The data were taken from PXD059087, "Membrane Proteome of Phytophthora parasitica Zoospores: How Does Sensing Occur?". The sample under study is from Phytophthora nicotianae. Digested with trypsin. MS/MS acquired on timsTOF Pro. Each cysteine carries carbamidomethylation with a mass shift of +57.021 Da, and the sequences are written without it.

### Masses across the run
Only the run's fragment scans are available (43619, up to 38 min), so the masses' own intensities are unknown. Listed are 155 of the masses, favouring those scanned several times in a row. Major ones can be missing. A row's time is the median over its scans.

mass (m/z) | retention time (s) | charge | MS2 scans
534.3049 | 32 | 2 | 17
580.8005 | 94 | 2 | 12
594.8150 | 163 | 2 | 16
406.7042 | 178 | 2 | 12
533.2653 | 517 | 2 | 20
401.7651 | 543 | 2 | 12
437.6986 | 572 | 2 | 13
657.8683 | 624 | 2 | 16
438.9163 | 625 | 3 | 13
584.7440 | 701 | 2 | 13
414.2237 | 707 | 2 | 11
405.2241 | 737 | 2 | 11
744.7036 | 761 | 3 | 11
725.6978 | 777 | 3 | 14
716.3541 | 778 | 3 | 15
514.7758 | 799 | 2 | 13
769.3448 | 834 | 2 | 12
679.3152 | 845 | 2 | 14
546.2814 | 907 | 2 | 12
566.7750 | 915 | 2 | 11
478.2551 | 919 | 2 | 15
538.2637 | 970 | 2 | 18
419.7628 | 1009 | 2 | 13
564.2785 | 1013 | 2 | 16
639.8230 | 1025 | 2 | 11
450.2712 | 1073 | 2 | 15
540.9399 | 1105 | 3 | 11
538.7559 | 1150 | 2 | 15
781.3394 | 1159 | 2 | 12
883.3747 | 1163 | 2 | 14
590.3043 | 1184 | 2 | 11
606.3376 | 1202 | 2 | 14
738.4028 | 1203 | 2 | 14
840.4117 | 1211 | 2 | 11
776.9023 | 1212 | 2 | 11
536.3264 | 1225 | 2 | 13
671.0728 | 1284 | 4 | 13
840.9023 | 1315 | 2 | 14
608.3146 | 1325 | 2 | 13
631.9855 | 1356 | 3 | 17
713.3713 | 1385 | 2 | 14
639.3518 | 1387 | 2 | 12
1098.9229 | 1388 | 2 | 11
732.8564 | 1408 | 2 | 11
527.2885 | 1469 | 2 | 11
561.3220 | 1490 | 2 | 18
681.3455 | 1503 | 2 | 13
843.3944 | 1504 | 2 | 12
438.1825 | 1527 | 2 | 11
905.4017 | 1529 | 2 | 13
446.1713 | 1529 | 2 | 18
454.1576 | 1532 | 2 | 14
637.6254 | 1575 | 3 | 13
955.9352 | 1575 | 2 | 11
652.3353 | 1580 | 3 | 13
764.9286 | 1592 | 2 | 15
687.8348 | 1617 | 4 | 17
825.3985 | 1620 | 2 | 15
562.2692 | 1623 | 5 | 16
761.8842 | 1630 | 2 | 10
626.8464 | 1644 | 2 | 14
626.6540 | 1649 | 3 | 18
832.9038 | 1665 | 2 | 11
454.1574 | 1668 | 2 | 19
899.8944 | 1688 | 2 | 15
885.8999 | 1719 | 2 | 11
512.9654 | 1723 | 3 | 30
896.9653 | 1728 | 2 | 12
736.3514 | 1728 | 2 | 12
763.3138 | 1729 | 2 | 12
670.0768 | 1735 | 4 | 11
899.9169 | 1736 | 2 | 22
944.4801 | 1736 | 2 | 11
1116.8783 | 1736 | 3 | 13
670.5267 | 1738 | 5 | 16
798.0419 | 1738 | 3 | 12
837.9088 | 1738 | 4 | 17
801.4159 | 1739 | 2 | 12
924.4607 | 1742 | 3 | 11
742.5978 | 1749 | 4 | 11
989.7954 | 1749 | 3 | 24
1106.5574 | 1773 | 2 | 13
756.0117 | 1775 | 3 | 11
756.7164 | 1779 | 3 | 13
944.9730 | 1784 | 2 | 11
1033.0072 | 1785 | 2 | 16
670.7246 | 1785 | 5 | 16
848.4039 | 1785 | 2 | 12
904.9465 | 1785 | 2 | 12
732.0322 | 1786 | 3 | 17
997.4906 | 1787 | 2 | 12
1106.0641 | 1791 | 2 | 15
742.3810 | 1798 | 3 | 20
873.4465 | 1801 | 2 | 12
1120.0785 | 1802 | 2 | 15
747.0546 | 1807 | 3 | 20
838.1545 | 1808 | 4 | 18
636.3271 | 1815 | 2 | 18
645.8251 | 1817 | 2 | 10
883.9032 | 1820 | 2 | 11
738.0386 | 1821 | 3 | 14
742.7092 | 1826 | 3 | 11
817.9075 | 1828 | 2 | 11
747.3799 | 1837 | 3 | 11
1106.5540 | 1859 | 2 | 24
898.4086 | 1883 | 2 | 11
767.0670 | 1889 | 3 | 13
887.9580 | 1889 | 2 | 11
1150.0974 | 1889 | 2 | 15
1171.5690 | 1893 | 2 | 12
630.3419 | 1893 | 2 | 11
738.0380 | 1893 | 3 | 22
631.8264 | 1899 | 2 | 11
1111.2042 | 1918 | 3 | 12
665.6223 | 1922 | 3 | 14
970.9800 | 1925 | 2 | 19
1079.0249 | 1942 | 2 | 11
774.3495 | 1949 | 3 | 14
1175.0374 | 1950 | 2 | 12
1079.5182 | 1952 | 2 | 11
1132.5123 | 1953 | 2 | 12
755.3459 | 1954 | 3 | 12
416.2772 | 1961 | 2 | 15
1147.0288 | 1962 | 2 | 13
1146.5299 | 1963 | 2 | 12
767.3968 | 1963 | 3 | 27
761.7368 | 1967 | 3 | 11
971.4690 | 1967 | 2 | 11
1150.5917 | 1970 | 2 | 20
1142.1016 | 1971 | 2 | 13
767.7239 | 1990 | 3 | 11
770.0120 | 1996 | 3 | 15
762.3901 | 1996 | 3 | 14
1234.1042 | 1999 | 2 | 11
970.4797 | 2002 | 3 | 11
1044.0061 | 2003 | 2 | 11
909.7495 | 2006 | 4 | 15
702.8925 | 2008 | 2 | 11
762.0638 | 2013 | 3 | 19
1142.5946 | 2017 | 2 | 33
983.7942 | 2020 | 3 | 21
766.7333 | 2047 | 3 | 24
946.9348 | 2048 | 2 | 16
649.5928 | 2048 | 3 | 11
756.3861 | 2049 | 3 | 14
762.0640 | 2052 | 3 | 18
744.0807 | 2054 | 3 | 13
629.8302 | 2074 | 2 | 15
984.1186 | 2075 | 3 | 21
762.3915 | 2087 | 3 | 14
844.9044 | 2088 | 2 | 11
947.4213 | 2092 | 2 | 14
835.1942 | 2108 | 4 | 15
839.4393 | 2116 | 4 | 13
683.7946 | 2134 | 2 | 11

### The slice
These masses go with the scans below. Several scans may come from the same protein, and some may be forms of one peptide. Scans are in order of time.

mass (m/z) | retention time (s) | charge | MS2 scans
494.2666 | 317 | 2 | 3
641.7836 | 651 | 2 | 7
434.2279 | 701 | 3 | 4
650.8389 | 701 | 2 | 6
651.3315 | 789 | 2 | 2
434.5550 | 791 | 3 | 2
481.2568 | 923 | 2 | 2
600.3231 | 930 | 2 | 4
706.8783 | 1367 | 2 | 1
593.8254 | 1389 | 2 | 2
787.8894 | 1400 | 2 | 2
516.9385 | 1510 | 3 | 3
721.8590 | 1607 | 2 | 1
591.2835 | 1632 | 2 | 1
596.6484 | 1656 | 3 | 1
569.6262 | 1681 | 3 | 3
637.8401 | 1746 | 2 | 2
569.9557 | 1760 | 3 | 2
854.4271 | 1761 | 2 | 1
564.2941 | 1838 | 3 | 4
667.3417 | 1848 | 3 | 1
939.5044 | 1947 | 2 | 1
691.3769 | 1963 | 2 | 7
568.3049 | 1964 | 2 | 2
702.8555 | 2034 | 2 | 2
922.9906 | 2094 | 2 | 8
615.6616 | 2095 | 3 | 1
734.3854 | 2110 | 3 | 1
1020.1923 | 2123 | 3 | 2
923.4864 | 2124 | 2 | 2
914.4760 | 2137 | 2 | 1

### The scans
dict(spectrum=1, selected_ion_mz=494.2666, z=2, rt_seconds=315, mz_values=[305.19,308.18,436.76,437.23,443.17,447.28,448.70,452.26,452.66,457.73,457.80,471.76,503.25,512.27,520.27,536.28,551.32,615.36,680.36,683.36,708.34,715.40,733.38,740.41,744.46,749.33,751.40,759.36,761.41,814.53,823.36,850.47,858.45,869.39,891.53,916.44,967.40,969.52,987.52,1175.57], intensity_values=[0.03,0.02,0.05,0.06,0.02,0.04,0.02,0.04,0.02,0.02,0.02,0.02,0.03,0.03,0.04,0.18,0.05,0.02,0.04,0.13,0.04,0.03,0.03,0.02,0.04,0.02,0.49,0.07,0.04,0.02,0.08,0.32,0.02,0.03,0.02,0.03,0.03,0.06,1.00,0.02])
Peaks accounted for:
* 987.52 = precursor
* 751.40 = y7
* 850.47 = y8
* 536.28 = b5
* 551.32 = y5
* 680.36 = y6
* 452.26 = y4
* 305.19 = y3
* 733.38 = y7-18
* 308.18 = b3
Possible sequences:
  HVAEVFTGK | 99%
From: ATP synthase subunit beta (AM587_10013144, W2GK80)

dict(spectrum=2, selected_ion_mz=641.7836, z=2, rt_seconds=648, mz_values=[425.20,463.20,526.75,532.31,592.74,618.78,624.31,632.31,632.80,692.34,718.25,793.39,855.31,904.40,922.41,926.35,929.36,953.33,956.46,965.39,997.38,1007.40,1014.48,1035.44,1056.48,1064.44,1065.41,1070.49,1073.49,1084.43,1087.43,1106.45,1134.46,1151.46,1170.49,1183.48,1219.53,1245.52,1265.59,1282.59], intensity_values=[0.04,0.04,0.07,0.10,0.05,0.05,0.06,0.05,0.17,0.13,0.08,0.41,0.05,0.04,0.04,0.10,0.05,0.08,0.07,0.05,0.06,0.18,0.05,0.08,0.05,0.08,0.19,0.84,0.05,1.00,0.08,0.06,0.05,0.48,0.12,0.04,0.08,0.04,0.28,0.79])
Peaks accounted for: none made
Possible sequences: no peptide assigned

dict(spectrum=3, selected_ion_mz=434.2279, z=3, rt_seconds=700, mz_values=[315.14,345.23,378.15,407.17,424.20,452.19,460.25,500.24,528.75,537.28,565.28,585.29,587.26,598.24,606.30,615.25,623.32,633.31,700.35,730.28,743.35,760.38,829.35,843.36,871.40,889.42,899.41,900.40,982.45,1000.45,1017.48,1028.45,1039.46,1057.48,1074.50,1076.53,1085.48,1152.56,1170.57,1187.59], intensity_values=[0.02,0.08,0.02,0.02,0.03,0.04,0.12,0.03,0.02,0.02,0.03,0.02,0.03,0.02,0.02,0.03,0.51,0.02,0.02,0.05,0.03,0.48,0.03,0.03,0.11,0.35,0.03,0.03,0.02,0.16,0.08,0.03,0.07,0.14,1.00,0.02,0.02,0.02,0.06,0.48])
Peaks accounted for:
* 1074.50 = y9
* 623.32 = y5
* 760.38 = y6
* 1187.59 = y10
* 889.42 = y7
* 1000.45 = y8-17
* 1057.48 = y9-17
* 460.25 = y4
* 345.23 = y3
* 1017.48 = y8
* 1170.57 = y10-17
* 452.19 = internal GQEH
* 500.24 = y8-18^2
* 743.35 = y6-17
* 528.75 = y9-18^2
* 606.30 = y5-17
* 585.29 = y10-18^2
Possible sequences:
  IIGQEHYDVAR | 99%
From: ATP synthase subunit beta (AM587_10013144, W2GK80)

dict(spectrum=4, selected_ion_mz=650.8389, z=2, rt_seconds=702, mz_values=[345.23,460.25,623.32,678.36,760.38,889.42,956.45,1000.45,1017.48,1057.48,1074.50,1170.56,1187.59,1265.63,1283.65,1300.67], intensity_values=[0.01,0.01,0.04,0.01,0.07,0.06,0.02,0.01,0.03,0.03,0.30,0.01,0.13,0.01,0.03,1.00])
The same neutral mass as scan 3, at another charge and at about the same time. Recurring here: scan 3's y3, y4, y5, y6, y7, y8, y9 and y10.
Peaks accounted for:
* 1300.67 = precursor
* 1074.50 = y9
* 1187.59 = y10
* 760.38 = y6
* 889.42 = y7
* 623.32 = y5
* 1057.48 = y9-17
* 1017.48 = y8
* 956.45 = b8
* 345.23 = y3
* 1000.45 = y8-17
* 1170.56 = y10-17
* 460.25 = y4
* 678.36 = b6
Possible sequences:
  IIGQEHYDVAR | 99%
From: ATP synthase subunit beta (AM587_10013144, W2GK80)

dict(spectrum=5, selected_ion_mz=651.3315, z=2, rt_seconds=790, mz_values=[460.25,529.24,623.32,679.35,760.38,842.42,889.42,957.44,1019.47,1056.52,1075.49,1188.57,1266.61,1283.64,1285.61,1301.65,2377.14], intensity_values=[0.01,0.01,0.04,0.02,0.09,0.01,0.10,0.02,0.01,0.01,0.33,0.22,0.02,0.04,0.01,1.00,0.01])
Compared with scan 4, the neutral mass is about 0.99 Da heavier. Recurring here: that scan's y4, y5, y6 and y7. Shifted by that mass: that scan's b6 to 679.35, b8 to 957.44, y9 to 1075.49, y10 to 1188.57.
Peaks accounted for:
* 1301.65 = precursor
* 1075.49 = y9
* 1188.57 = y10
* 889.42 = y7
* 760.38 = y6
* 623.32 = y5
* 679.35 = b6
* 957.44 = b8
* 460.25 = y4
* 842.42 = b7
* 529.24 = y9-18^2
* 1056.52 = b9
Possible sequences:
  IIGQ[Deamidated]EHYDVAR | 98%
From: ATP synthase subunit beta (AM587_10013144, W2GK80)

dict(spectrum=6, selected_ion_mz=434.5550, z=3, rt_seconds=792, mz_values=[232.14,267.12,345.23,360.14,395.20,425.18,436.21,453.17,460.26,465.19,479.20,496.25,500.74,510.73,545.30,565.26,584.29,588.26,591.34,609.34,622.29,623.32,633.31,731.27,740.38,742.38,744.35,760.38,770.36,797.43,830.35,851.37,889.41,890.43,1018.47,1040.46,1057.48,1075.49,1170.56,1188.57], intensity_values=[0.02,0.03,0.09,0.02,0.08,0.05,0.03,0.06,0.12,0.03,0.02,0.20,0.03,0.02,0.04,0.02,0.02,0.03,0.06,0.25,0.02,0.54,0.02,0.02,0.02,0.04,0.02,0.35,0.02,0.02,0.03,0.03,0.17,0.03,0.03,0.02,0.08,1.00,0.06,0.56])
Same neutral mass as scan 5, at another charge and at about the same time. The peaks in common include scan 5's y4, y5, y6, y7, y9 and y10.
Peaks accounted for:
* 1075.49 = y9
* 1188.57 = y10
* 623.32 = y5
* 760.38 = y6
* 889.41 = y7
* 460.26 = y4
* 345.23 = y3
* 1057.48 = y9-18
* 1170.56 = y10-18
* 1018.47 = y8
* 436.21 = y7-18^2
* 500.74 = y8-18^2
Possible sequences:
  IIGQ[Deamidated]EHYDVAR | 98%
From: ATP synthase subunit beta (AM587_10013144, W2GK80)

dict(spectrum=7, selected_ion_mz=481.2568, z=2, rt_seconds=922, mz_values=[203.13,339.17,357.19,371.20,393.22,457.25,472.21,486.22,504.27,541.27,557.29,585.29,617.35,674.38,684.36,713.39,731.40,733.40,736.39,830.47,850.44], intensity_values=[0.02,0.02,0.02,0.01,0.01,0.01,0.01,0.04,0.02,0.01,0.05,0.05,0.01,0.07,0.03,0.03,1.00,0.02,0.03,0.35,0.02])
Peaks accounted for:
* 731.40 = y7
* 830.47 = y8
* 674.38 = y6
* 713.39 = y7-18
* 357.19 = y7-18^2
* 504.27 = y4
* 617.35 = y5
Possible sequences:
  MVGGIEEVK | 99%
From: ATP synthase subunit beta (AM587_10013144, W2GK80)

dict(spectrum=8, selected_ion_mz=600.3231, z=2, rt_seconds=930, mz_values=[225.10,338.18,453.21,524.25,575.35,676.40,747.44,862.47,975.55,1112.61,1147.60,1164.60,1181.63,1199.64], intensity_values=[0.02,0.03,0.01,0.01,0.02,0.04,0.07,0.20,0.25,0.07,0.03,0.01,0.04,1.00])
Peaks accounted for:
* 1199.64 = precursor
* 975.55 = y9
* 862.47 = y8
* 747.44 = y7
* 1112.61 = y10
* 676.40 = y6
* 338.18 = b3
* 575.35 = y5
* 225.10 = b2
* 453.21 = b4
* 524.25 = b5
Possible sequences:
  SHLDATTVLSR | 99%
From: ATP synthase subunit beta (AM587_10013144, W2GK80)

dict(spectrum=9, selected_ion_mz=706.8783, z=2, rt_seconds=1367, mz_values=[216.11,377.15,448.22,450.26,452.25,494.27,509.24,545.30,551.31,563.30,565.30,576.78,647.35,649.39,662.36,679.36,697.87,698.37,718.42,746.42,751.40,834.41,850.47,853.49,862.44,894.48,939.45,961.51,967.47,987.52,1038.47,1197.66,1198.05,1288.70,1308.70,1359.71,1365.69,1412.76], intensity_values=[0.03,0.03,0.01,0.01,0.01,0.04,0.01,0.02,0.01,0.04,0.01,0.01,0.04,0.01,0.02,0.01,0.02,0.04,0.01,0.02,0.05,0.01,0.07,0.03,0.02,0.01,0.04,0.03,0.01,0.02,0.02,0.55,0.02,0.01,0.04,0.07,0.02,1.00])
Relative to scan 1, this peptide measures about 425.22 Da heavier. Shared peaks include that scan's y4, y7 and y8. Moved by the same mass: scan 1's b5 to 961.51 (b9 here).
Peaks accounted for:
* 1412.76 = precursor
* 1197.66 = y11
* 850.47 = y8
* 751.40 = y7
* 563.30 = b5
* 494.27 = y9^2
* 1308.70 = y12-17
* 647.35 = internal PLHVAE
* 698.37 = precursor-17^2
* 961.51 = b9
* 862.44 = b8
* 662.36 = b6
* 697.87 = precursor-18^2
* 987.52 = y9
* 452.25 = y4
Possible sequences:
  SQPLHVAEVFTGK | 99%
From: ATP synthase subunit beta (AM587_10013144, W2GK80)

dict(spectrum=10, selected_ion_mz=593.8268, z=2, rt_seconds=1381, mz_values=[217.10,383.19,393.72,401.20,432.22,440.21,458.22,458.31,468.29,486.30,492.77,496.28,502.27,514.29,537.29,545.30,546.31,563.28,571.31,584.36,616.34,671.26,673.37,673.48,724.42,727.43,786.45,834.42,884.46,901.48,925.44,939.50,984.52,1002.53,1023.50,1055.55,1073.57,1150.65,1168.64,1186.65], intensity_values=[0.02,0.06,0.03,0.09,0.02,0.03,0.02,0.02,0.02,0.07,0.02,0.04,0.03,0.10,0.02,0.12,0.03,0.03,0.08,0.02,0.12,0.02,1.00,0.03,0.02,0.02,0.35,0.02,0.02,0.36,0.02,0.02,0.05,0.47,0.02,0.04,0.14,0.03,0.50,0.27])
Peaks accounted for:
* 673.37 = y6
* 1002.53 = y9
* 901.48 = y8
* 786.45 = y7
* 1186.65 = precursor
* 1073.57 = y10
* 545.30 = y4
* 616.34 = y5
* 514.29 = b5
* 401.20 = b4
* 571.31 = b6
* 486.30 = a5
* 383.19 = b4-18
* 984.52 = y9-18
* 1055.55 = y10-18
* 496.28 = b5-18
* 492.77 = y9-18^2
* 432.22 = y3
* 537.29 = y10^2
* 884.46 = y8-17
Possible sequences:
  LATDLGALQER | 99%
From: ATP synthase subunit beta (AM587_10013144, W2GK80)

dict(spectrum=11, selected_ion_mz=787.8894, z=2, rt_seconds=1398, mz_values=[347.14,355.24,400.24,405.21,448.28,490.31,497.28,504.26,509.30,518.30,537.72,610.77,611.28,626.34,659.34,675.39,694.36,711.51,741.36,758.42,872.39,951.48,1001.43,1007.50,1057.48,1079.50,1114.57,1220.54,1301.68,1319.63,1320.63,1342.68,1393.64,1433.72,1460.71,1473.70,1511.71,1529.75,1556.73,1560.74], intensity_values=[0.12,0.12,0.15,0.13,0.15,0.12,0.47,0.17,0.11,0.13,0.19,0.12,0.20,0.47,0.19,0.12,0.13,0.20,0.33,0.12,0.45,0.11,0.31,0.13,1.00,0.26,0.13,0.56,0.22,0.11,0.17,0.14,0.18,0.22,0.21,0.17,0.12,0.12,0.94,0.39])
Peaks accounted for:
* 1057.48 = y10
* 1220.54 = y11
* 626.34 = y6
* 497.28 = y5
* 872.39 = y8
* 741.36 = y7
* 1320.63 = y12 iso1
* 400.24 = y4
* 518.30 = b5
* 355.24 = b4
* 610.77 = y11^2
* 1319.63 = y12
Possible sequences:
  AALVYGQMN[Deamidated]EPPGAR | 99%
From: ATP synthase subunit beta (AM587_10013144, W2GK80)

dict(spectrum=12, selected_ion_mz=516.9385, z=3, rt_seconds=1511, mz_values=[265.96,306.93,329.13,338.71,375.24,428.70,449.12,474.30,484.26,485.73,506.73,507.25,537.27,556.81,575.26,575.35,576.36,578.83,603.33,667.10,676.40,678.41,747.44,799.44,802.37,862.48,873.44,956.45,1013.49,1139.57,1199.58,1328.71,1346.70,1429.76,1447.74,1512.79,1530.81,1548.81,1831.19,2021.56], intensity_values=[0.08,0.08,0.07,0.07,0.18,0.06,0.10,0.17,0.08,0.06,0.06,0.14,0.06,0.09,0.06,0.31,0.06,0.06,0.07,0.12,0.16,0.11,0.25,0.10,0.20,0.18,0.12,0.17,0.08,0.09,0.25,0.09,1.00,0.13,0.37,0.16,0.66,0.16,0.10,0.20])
Against scan 8, this peptide measures about 349.16 Da heavier. Shared peaks include scan 8's y5, y6, y7 and y8. Shifted by that mass: that scan's b4 to 802.37 (b7 here).
Peaks accounted for:
* 1346.70 = y12
* 1447.74 = y13
* 575.35 = y5
* 747.44 = y7
* 802.37 = b7
* 862.48 = y8
* 375.24 = y3
* 474.30 = y4
* 956.45 = b9-18
* 676.40 = y6
* 1548.81 = precursor
* 1429.76 = y13-18
* 1328.71 = y12-18
* 556.81 = y10^2
* 338.71 = y6^2
Possible sequences:
  TTFSHLDATTVLSR | 99%
From: ATP synthase subunit beta (AM587_10013144, W2GK80)

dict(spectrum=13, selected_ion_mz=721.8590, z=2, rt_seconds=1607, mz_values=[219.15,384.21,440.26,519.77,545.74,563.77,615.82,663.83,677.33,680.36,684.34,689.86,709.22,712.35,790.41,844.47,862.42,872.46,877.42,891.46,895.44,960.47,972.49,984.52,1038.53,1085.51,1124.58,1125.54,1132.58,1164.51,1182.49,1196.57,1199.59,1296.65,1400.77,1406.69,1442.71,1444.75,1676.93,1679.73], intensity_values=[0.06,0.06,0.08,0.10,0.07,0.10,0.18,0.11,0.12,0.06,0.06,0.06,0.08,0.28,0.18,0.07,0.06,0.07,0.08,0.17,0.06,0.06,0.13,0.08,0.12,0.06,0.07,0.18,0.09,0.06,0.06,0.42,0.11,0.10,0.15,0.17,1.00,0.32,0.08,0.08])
Peaks accounted for:
* 1442.71 = precursor
* 1196.57 = y10
* 1125.54 = y9
* 790.41 = y6
* 891.46 = y7
* 677.33 = y5
* 1132.58 = y10-64
* 877.42 = b8-18
* 219.15 = a2
* 895.44 = b8
* 689.86 = precursor-64^2
Possible sequences:
  FVASM[Oxidation]TLEQLCK | 99%
From: Serine/threonine-protein phosphatase 2A 65 kDa regulatory subunit A gamma isoform (AM587_10004759, W2KR77)

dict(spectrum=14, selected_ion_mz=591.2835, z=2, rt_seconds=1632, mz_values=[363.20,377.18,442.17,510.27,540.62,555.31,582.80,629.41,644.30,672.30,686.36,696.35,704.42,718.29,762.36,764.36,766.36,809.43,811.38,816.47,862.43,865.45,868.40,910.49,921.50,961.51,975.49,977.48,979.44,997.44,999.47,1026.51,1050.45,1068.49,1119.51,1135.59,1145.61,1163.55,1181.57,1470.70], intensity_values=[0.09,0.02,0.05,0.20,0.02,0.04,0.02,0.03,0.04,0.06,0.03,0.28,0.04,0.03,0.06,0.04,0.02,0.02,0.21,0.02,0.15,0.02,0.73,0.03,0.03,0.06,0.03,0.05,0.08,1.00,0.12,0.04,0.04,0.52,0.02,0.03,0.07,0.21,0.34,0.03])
Peaks accounted for:
* 997.44 = y8
* 868.40 = y7
* 696.35 = y5
* 811.38 = y6
* 510.27 = y4
* 363.20 = y3
* 979.44 = y8-18
* 672.30 = b6
* 644.30 = a6
Possible sequences:
  LAEGDWFTSR | 99%
From: Serine/threonine-protein phosphatase 2A 65 kDa regulatory subunit A gamma isoform (AM587_10004759, W2KR77)

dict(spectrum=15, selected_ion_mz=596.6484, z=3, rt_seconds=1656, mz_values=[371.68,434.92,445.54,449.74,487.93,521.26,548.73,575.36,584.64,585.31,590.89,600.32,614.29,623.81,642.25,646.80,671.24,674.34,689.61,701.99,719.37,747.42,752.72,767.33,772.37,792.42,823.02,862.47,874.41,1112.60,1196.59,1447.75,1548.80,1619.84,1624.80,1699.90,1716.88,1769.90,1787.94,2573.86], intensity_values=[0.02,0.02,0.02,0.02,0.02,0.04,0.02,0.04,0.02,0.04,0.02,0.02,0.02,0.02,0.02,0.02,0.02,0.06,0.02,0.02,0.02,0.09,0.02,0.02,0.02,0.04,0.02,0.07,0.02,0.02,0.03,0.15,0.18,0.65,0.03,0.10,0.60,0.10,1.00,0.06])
Against scan 12, this peptide measures about 239.13 Da heavier. The peaks in common include that scan's y5, y7, y8 and y13.
Peaks accounted for:
* 1619.84 = y15
* 1716.88 = y16
* 1548.80 = y14
* 1447.75 = y13
* 747.42 = y7
* 862.47 = y8
* 575.36 = y5
* 521.26 = b10^2
* 1112.60 = y10
* 600.32 = y11^2
Possible sequences:
  APATTFSHLDATTVLSR | 99%
From: ATP synthase subunit beta (AM587_10013144, W2GK80)

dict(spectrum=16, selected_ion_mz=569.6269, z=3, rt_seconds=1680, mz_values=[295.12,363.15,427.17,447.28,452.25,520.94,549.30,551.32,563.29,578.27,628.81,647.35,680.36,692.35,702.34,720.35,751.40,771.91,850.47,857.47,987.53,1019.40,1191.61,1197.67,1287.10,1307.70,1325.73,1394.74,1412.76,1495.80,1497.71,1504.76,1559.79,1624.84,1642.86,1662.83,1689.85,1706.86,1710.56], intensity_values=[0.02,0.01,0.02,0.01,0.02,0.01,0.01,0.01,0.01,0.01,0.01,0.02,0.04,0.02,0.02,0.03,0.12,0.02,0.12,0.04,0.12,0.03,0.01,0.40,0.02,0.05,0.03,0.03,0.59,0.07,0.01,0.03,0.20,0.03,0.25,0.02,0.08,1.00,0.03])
Against scan 9, this peptide measures about 294.12 Da heavier. Recurring here: that scan's y4, y7, y8, y9 and y11.
Peaks accounted for:
* 1706.86 = precursor
* 1412.76 = y13
* 1197.67 = y11
* 1559.79 = y14
* 987.53 = y9
* 751.40 = y7
* 850.47 = y8
* 1495.80 = y14-64
* 1307.70 = y12-18
* 680.36 = y6
* 1394.74 = y13-18
* 1325.73 = y12
* 720.35 = b6
* 647.35 = internal PLHVAE
* 452.25 = y4
* 702.34 = b6-18
* 692.35 = a6
* 551.32 = y5
* 1191.61 = b11-64
Possible sequences:
  FM[Oxidation]SQPLHVAEVFTGK | 99%
From: ATP synthase subunit beta (AM587_10013144, W2GK80)

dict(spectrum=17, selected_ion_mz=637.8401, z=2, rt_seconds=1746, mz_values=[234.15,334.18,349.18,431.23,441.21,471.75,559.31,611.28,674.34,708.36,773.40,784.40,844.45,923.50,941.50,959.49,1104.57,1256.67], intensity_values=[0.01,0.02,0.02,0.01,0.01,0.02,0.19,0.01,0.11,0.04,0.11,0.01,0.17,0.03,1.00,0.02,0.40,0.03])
Peaks accounted for:
* 941.50 = y9
* 1104.57 = y10
* 559.31 = y5
* 844.45 = y8
* 674.34 = y6
* 773.40 = y7
* 923.50 = y9-18
* 334.18 = b3
* 349.18 = y3
* 234.15 = y2
* 431.23 = b4
Possible sequences:
  GIYPAVDPLDSK | 99%
From: ATP synthase subunit beta (AM587_10013144, W2GK80)

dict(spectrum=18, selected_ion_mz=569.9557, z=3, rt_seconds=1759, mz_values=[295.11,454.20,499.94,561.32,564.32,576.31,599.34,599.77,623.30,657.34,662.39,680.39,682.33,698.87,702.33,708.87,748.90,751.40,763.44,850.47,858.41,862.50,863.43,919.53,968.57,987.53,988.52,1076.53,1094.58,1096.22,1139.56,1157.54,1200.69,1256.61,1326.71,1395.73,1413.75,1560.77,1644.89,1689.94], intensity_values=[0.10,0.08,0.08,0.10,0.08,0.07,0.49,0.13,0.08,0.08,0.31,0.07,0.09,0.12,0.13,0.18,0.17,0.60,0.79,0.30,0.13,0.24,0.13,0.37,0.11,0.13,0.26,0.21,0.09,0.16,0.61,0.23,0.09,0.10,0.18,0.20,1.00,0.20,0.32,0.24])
Relative to scan 16, the neutral mass is about 0.99 Da heavier. Recurring here: that scan's y7, y8 and y9. Moved by the same mass: that scan's y12 to 1326.71, y13 to 1413.75, y14 to 1560.77.
Peaks accounted for:
* 1413.75 = y13
* 751.40 = y7
* 599.34 = y11^2
* 850.47 = y8
* 1157.54 = b10
* 1560.77 = y14
* 1395.73 = y13-18
* 1326.71 = y12
* 987.53 = y9
* 702.33 = b12^2
* 698.87 = y13-17^2
* 295.11 = b2
* 1256.61 = b11
Possible sequences:
  FM[Oxidation]SQ[Deamidated]PLHVAEVFTGK | 95%
From: ATP synthase subunit beta (AM587_10013144, W2GK80)

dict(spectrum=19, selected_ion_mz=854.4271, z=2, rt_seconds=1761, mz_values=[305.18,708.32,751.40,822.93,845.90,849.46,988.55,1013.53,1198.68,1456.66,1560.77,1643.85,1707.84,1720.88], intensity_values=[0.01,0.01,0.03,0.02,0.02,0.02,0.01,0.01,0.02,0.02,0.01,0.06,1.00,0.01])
Peaks accounted for:
* 1707.84 = precursor
* 751.40 = y7
* 845.90 = precursor-17^2
* 1560.77 = y14
* 305.18 = y3
Possible sequences:
  FM[Oxidation]SQ[Deamidated]PLHVAEVFTGK | 35%
  FM[Oxidation]SQPLHVAEVFTGK with an M+1 precursor | 5%
From: ATP synthase subunit beta (AM587_10013144, W2GK80), if the peptide is right

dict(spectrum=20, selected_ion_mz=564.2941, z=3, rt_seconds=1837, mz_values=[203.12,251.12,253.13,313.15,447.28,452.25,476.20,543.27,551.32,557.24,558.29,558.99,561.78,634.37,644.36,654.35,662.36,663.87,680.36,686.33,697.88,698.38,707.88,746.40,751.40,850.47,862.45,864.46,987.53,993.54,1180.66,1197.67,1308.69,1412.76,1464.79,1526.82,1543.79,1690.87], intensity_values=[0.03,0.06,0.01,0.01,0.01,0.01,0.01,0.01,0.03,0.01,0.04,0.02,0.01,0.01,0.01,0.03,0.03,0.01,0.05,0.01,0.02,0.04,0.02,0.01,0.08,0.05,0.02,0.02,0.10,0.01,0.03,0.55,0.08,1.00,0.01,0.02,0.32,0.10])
Relative to scan 16, this peptide measures about 16.00 Da lighter. Shared peaks include that scan's y4, y5, y6, y7, y8, y9, y11 and y13. Moved by the same mass: scan 16's y14 to 1543.79.
Peaks accounted for:
* 1412.76 = y13
* 1197.67 = y11
* 1543.79 = y14
* 987.53 = y9
* 1690.87 = precursor
* 751.40 = y7
* 1308.69 = y12-17
* 251.12 = a2
* 850.47 = y8
* 680.36 = y6
* 698.38 = y13-17^2
* 558.29 = precursor-18^3
* 551.32 = y5
* 662.36 = y6-18
* 697.88 = y13-18^2
* 686.33 = b6-18
* 452.25 = y4
* 561.78 = b10-18^2
* 476.20 = b4-18
Possible sequences:
  FMSQPLHVAEVFTGK | 99%
From: ATP synthase subunit beta (AM587_10013144, W2GK80)

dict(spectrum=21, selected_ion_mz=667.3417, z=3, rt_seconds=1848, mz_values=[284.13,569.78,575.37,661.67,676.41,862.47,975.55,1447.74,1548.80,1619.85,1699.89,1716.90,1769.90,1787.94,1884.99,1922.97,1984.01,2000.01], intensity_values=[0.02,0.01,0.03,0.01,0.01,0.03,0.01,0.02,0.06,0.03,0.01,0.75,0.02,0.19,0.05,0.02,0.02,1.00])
Against scan 15, this peptide measures about 212.08 Da heavier. Shared peaks include scan 15's y8, y13, y14, y15 and y16.
Peaks accounted for:
* 2000.01 = precursor
* 1716.90 = y16
* 1787.94 = y17
* 1548.80 = y14
* 1884.99 = y18
* 1619.85 = y15
* 862.47 = y8
* 1447.74 = y13
* 284.13 = b3
* 1769.90 = y17-18
* 1699.89 = y16-17
* 661.67 = precursor-17^3
* 676.41 = y6
* 975.55 = y9
* 569.78 = b11^2
Possible sequences:
  DPAPATTFSHLDATTVLSR | 99%
From: ATP synthase subunit beta (AM587_10013144, W2GK80)

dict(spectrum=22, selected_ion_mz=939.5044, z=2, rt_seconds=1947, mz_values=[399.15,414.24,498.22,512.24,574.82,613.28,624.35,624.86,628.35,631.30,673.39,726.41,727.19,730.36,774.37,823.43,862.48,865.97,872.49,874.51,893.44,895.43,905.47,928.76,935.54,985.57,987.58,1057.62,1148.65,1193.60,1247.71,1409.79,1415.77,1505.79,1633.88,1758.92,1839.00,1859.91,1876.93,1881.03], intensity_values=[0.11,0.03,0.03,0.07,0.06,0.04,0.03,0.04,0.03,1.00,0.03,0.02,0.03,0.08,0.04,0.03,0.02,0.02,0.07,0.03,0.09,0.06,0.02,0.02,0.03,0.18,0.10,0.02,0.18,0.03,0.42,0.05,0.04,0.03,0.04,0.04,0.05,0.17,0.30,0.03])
Peaks accounted for:
* 631.30 = y6
* 1247.71 = b12
* 985.57 = b10
* 1148.65 = b11
* 399.15 = internal PADD
* 893.44 = y8
* 730.36 = y7
* 872.49 = b9
* 512.24 = internal PADDL
* 574.82 = b11^2
* 1758.92 = b17
* 613.28 = y6-18
* 1415.77 = b14
* 673.39 = b7
* 624.35 = b12^2
* 823.43 = b16^2
Possible sequences:
  KGSITSVQAIYVPADDLT | 90%
From: ATP synthase subunit beta (AM587_10013144, W2GK80)

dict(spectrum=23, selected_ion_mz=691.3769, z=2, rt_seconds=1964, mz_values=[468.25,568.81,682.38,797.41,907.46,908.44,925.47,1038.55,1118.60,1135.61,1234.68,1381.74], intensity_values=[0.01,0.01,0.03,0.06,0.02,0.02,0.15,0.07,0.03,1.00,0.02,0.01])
Peaks accounted for:
* 1135.61 = y10
* 925.47 = y8
* 1038.55 = y9
* 797.41 = y7
* 682.38 = y6
* 1234.68 = y11
* 908.44 = y8-17
* 907.46 = y8-18
* 1381.74 = precursor
* 468.25 = y4
Possible sequences:
  FVPLQDTISSFK | 99%
From: ATP synthase subunit beta (AM587_10013144, W2GK80)

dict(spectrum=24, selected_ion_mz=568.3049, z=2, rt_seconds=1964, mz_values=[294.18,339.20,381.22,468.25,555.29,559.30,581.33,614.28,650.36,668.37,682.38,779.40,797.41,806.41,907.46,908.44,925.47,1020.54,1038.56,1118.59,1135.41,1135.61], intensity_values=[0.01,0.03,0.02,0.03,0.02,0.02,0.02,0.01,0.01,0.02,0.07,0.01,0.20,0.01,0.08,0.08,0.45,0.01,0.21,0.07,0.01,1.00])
Against scan 23, this peptide measures about 246.14 Da lighter. Recurring here: scan 23's y4, y6, y7, y8 and y9.
Peaks accounted for:
* 1135.61 = precursor
* 925.47 = y8
* 1038.56 = y9
* 797.41 = y7
* 908.44 = y8-17
* 907.46 = y8-18
* 682.38 = y6
* 468.25 = y4
* 339.20 = b3
* 581.33 = y5
* 668.37 = b6
* 381.22 = y3
* 559.30 = precursor-18^2
* 1020.54 = y9-18
* 779.40 = y7-18
* 650.36 = b6-18
* 294.18 = y2
Possible sequences:
  PLQDTISSFK | 99%
From: ATP synthase subunit beta (AM587_10013144, W2GK80)

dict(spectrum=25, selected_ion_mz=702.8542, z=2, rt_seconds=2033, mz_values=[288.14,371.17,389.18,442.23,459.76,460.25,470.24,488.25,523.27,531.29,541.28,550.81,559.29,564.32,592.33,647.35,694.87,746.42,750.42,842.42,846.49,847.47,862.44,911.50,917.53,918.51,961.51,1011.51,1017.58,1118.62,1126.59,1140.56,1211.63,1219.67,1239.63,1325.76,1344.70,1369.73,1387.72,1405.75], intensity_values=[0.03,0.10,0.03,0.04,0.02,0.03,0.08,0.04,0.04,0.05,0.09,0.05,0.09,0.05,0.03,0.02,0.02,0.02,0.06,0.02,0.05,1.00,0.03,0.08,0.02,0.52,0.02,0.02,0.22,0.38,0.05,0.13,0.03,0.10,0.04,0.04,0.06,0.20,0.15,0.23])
Peaks accounted for:
* 1140.56 = b10
* 911.50 = y8
* 1126.59 = y10
* 1239.63 = b11
* 1211.63 = a11
* 1011.51 = b9
Possible sequences:
  FMSQPLHVAEVF | 80%
From: ATP synthase subunit beta (AM587_10013144, W2GK80), if the peptide is right

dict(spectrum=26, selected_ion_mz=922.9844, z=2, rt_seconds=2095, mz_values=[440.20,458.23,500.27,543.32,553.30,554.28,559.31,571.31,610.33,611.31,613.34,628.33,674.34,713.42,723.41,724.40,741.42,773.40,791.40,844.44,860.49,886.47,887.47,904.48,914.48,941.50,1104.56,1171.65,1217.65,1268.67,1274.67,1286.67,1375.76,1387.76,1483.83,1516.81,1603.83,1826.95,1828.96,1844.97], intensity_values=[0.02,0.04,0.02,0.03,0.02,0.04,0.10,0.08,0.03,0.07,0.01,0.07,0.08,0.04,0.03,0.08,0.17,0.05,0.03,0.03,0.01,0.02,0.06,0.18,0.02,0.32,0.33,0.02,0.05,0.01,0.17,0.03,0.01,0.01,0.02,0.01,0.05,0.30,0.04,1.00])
Relative to scan 17, the neutral mass is about 570.29 Da heavier. Recurring here: scan 17's y5, y6, y7, y8, y9 and y10. Shifted by that mass: that scan's b3 to 904.48 (b8 here).
Peaks accounted for:
* 1844.97 = precursor
* 1104.56 = y10
* 941.50 = y9
* 904.48 = b8
* 1274.67 = y12
* 741.42 = b7
* 559.31 = y5
* 571.31 = b5
* 674.34 = y6
* 724.40 = b7-17
* 611.31 = b6-17
* 628.33 = b6
* 887.47 = b8-17
* 1603.83 = y15
* 1217.65 = y11
* 773.40 = y7
* 458.23 = b4
* 554.28 = b5-17
* 713.42 = a7
* 543.32 = a5
* 610.33 = b6-18
* 723.41 = b7-18
* 1286.67 = b12
* 844.44 = y8
* 886.47 = b8-18
* 1171.65 = b11
* 553.30 = b5-18
* 914.48 = precursor-17^2
* 1268.67 = b12-18
* 1387.76 = y13
* 1516.81 = y14
Possible sequences:
  QISELGIYPAVDPLDSK | 99%
From: ATP synthase subunit beta (AM587_10013144, W2GK80)

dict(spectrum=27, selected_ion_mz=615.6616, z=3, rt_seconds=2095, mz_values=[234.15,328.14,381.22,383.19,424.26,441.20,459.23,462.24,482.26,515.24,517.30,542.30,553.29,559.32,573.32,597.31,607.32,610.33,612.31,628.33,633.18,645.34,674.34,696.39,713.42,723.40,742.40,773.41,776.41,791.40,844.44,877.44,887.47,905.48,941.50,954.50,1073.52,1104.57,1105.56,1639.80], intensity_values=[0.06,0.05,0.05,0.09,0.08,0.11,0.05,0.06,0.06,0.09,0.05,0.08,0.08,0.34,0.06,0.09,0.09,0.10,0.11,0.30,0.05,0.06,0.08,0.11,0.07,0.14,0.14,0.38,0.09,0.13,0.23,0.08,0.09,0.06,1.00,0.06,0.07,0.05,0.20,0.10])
Same neutral mass as scan 26, at another charge and at about the same time. The peaks in common include scan 26's b6, y6, y7, y8, y9 and y10.
Peaks accounted for:
* 941.50 = y9
* 773.41 = y7
* 628.33 = b6
* 844.44 = y8
* 723.40 = b7-18
* 441.20 = b4-17
* 610.33 = b6-18
* 887.47 = b8-17
* 383.19 = internal PAVD
* 674.34 = y6
* 553.29 = b5-18
* 1104.57 = y10
Possible sequences:
  QISELGIYPAVDPLDSK | 90%
From: ATP synthase subunit beta (AM587_10013144, W2GK80)

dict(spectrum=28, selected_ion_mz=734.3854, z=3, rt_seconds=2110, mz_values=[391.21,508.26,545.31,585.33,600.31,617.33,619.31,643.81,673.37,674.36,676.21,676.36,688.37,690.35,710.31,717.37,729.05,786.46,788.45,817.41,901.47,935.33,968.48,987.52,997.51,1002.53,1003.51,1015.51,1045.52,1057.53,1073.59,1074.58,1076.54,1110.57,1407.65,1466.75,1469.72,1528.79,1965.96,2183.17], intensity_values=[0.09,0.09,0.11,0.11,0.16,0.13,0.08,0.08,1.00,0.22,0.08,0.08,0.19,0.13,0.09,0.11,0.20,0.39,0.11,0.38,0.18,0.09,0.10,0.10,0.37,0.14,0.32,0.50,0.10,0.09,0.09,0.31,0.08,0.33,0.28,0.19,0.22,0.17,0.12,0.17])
Compared with scan 10, the neutral mass is about 1014.50 Da heavier. Recurring here: scan 10's y4, y6, y7, y8 and y9. Shifted by that mass: that scan's b5 to 1528.79 (b15 here).
Peaks accounted for:
* 673.37 = y6
* 1015.51 = b10
* 786.46 = y7
* 817.41 = b8
* 997.51 = b10-18
* 1110.57 = b11-18
* 688.37 = b7
* 901.47 = y8
* 1528.79 = b15
* 1002.53 = y9
* 545.31 = y4
Possible sequences:
  IPSAVGYQ[Deamidated]PTLATDLGALQER | 85%
From: ATP synthase subunit beta (AM587_10013144, W2GK80)

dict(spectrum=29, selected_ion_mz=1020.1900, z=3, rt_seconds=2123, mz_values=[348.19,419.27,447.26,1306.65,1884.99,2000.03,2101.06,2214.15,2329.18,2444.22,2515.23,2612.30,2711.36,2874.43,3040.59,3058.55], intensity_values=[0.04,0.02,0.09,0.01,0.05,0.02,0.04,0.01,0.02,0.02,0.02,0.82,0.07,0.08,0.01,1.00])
Peaks accounted for:
* 3058.55 = precursor
* 2612.30 = y25
* 447.26 = b4
* 2874.43 = y27
* 2711.36 = y26
* 1884.99 = y18
* 348.19 = b3
* 2101.06 = y20
* 2329.18 = y22
* 2000.03 = y19
* 2444.22 = y23
* 419.27 = a4
* 2515.23 = y24
* 2214.15 = y21
* 1306.65 = y25^2
Possible sequences:
  AIYVPADDLTDPAPATTFSHLDATTVLSR | 90%
From: ATP synthase subunit beta (AM587_10013144, W2GK80)

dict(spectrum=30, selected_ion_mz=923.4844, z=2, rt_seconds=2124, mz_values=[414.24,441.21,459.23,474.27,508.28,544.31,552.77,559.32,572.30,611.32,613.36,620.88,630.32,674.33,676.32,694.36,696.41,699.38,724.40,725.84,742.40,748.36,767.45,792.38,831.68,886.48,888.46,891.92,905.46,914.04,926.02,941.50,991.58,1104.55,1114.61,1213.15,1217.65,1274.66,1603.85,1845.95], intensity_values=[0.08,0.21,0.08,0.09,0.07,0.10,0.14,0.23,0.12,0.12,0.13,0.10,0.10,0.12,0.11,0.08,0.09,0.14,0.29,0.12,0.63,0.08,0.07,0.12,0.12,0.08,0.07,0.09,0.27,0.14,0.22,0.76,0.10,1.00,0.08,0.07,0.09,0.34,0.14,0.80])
Relative to scan 27, this peptide measures about 0.99 Da heavier. The peaks in common include scan 27's y6, y9 and y10.
Peaks accounted for:
* 1104.55 = y10
* 1845.95 = precursor
* 941.50 = y9
* 742.40 = b7
* 1274.66 = y12
* 724.40 = b7-18
* 905.46 = b8
* 559.32 = y5
* 441.21 = b4-18
* 552.77 = y10^2
* 1603.85 = y15
* 674.33 = y6
* 572.30 = b5
* 1217.65 = y11
Possible sequences:
  Q[Deamidated]ISELGIYPAVDPLDSK | 85%
From: ATP synthase subunit beta (AM587_10013144, W2GK80)

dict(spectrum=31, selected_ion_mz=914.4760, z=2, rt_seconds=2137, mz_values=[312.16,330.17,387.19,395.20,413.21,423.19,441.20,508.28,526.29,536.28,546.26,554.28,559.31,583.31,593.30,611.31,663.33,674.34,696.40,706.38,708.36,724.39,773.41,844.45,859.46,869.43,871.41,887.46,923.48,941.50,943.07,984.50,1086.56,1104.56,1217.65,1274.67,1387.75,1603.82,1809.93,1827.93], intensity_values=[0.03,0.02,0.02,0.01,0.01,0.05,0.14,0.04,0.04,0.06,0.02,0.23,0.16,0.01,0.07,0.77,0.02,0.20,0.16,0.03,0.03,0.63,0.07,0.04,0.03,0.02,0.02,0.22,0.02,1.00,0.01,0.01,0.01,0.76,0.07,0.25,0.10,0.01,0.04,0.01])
Relative to scan 26, this peptide measures about 17.02 Da lighter. The peaks in common include that scan's y7, y8, y9, y10, y11, y12, y13 and y15. Shifted by that mass: that scan's b4 to 441.20, b5 to 554.28, b6 to 611.31, b7 to 724.39, b8 to 887.46.
Peaks accounted for:
* 941.50 = y9
* 611.31 = b6
* 1104.56 = y10
* 724.39 = b7
* 1274.67 = y12
* 554.28 = b5
* 887.46 = b8
* 674.34 = y6
* 696.40 = a7
* 559.31 = y5
* 441.20 = b4
* 1387.75 = y13
* 1217.65 = y11
* 773.41 = y7
* 536.28 = b5-18
* 423.19 = b4-18
* 844.45 = y8
* 526.29 = a5
* 706.38 = b7-18
* 859.46 = a8
* 312.16 = b3
* 330.17 = internal ISE
* 923.48 = y9-18
* 387.19 = internal SELG
* 1086.56 = y10-18
* 583.31 = a6
* 984.50 = b9
* 1603.82 = y15
Possible sequences:
  [Gln->pyro-Glu]-QISELGIYPAVDPLDSK | 99%
From: ATP synthase subunit beta (AM587_10013144, W2GK80)

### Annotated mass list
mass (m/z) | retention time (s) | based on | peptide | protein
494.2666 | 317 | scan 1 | HVAEVFTGK | ATP synthase subunit beta (W2GK80)
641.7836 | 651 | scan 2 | unassigned | -
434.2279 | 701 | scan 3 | IIGQEHYDVAR | ATP synthase subunit beta (W2GK80)
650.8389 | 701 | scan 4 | IIGQEHYDVAR | ATP synthase subunit beta (W2GK80)
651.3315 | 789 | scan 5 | IIGQ[Deamidated]EHYDVAR | ATP synthase subunit beta (W2GK80)
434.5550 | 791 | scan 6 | IIGQ[Deamidated]EHYDVAR | ATP synthase subunit beta (W2GK80)
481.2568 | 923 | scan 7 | MVGGIEEVK | ATP synthase subunit beta (W2GK80)
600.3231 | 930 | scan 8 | SHLDATTVLSR | ATP synthase subunit beta (W2GK80)
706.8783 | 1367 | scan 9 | SQPLHVAEVFTGK | ATP synthase subunit beta (W2GK80)
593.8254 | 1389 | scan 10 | LATDLGALQER | ATP synthase subunit beta (W2GK80)
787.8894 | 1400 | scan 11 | AALVYGQMN[Deamidated]EPPGAR | ATP synthase subunit beta (W2GK80)
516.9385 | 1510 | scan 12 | TTFSHLDATTVLSR | ATP synthase subunit beta (W2GK80)
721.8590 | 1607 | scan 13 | FVASM[Oxidation]TLEQLCK | Serine/threonine-protein phosphatase 2A 65 kDa regulatory subunit A gamma isoform (W2KR77)
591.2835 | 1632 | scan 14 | LAEGDWFTSR | Serine/threonine-protein phosphatase 2A 65 kDa regulatory subunit A gamma isoform (W2KR77)
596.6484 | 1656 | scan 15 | APATTFSHLDATTVLSR | ATP synthase subunit beta (W2GK80)
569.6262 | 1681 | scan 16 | FM[Oxidation]SQPLHVAEVFTGK | ATP synthase subunit beta (W2GK80)
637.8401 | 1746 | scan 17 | GIYPAVDPLDSK | ATP synthase subunit beta (W2GK80)
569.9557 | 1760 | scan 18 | FM[Oxidation]SQ[Deamidated]PLHVAEVFTGK | ATP synthase subunit beta (W2GK80)
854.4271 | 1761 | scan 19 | FM[Oxidation]SQ[Deamidated]PLHVAEVFTGK (only a guess) | ATP synthase subunit beta (W2GK80), if the peptide is right
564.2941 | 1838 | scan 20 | FMSQPLHVAEVFTGK | ATP synthase subunit beta (W2GK80)
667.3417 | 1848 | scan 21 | DPAPATTFSHLDATTVLSR | ATP synthase subunit beta (W2GK80)
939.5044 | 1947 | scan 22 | KGSITSVQAIYVPADDLT | ATP synthase subunit beta (W2GK80)
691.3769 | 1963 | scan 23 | FVPLQDTISSFK | ATP synthase subunit beta (W2GK80)
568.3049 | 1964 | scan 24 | PLQDTISSFK | ATP synthase subunit beta (W2GK80)
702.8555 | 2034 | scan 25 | FMSQPLHVAEVF (uncertain) | ATP synthase subunit beta (W2GK80), if the peptide is right
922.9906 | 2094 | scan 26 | QISELGIYPAVDPLDSK | ATP synthase subunit beta (W2GK80)
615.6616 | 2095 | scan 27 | QISELGIYPAVDPLDSK | ATP synthase subunit beta (W2GK80)
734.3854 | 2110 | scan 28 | IPSAVGYQ[Deamidated]PTLATDLGALQER | ATP synthase subunit beta (W2GK80)
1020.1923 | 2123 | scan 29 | AIYVPADDLTDPAPATTFSHLDATTVLSR | ATP synthase subunit beta (W2GK80)
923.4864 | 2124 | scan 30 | Q[Deamidated]ISELGIYPAVDPLDSK | ATP synthase subunit beta (W2GK80)
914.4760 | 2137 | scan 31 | [Gln->pyro-Glu]-QISELGIYPAVDPLDSK | ATP synthase subunit beta (W2GK80)

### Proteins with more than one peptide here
- Scans 1, 3, 4, 5, 6, 7, 8, 9, 10, 11, 12, 15, 16, 17, 18, 20, 21, 22, 23, 24, 26, 27, 28, 29, 30 and 31: 18 peptides of ATP synthase subunit beta (AM587_10013144, W2GK80). These scans cover residues 237-251, 297-317, 323-376, 384-394, 435-449, 453-464 and 481-489 of its 501 residues. Scans 19 and 25 may belong here too.
- Scans 13 and 14: 2 peptides of Serine/threonine-protein phosphatase 2A 65 kDa regulatory subunit A gamma isoform (AM587_10004759, W2KR77). These scans cover residues 128-137 and 527-538 of its 577 residues.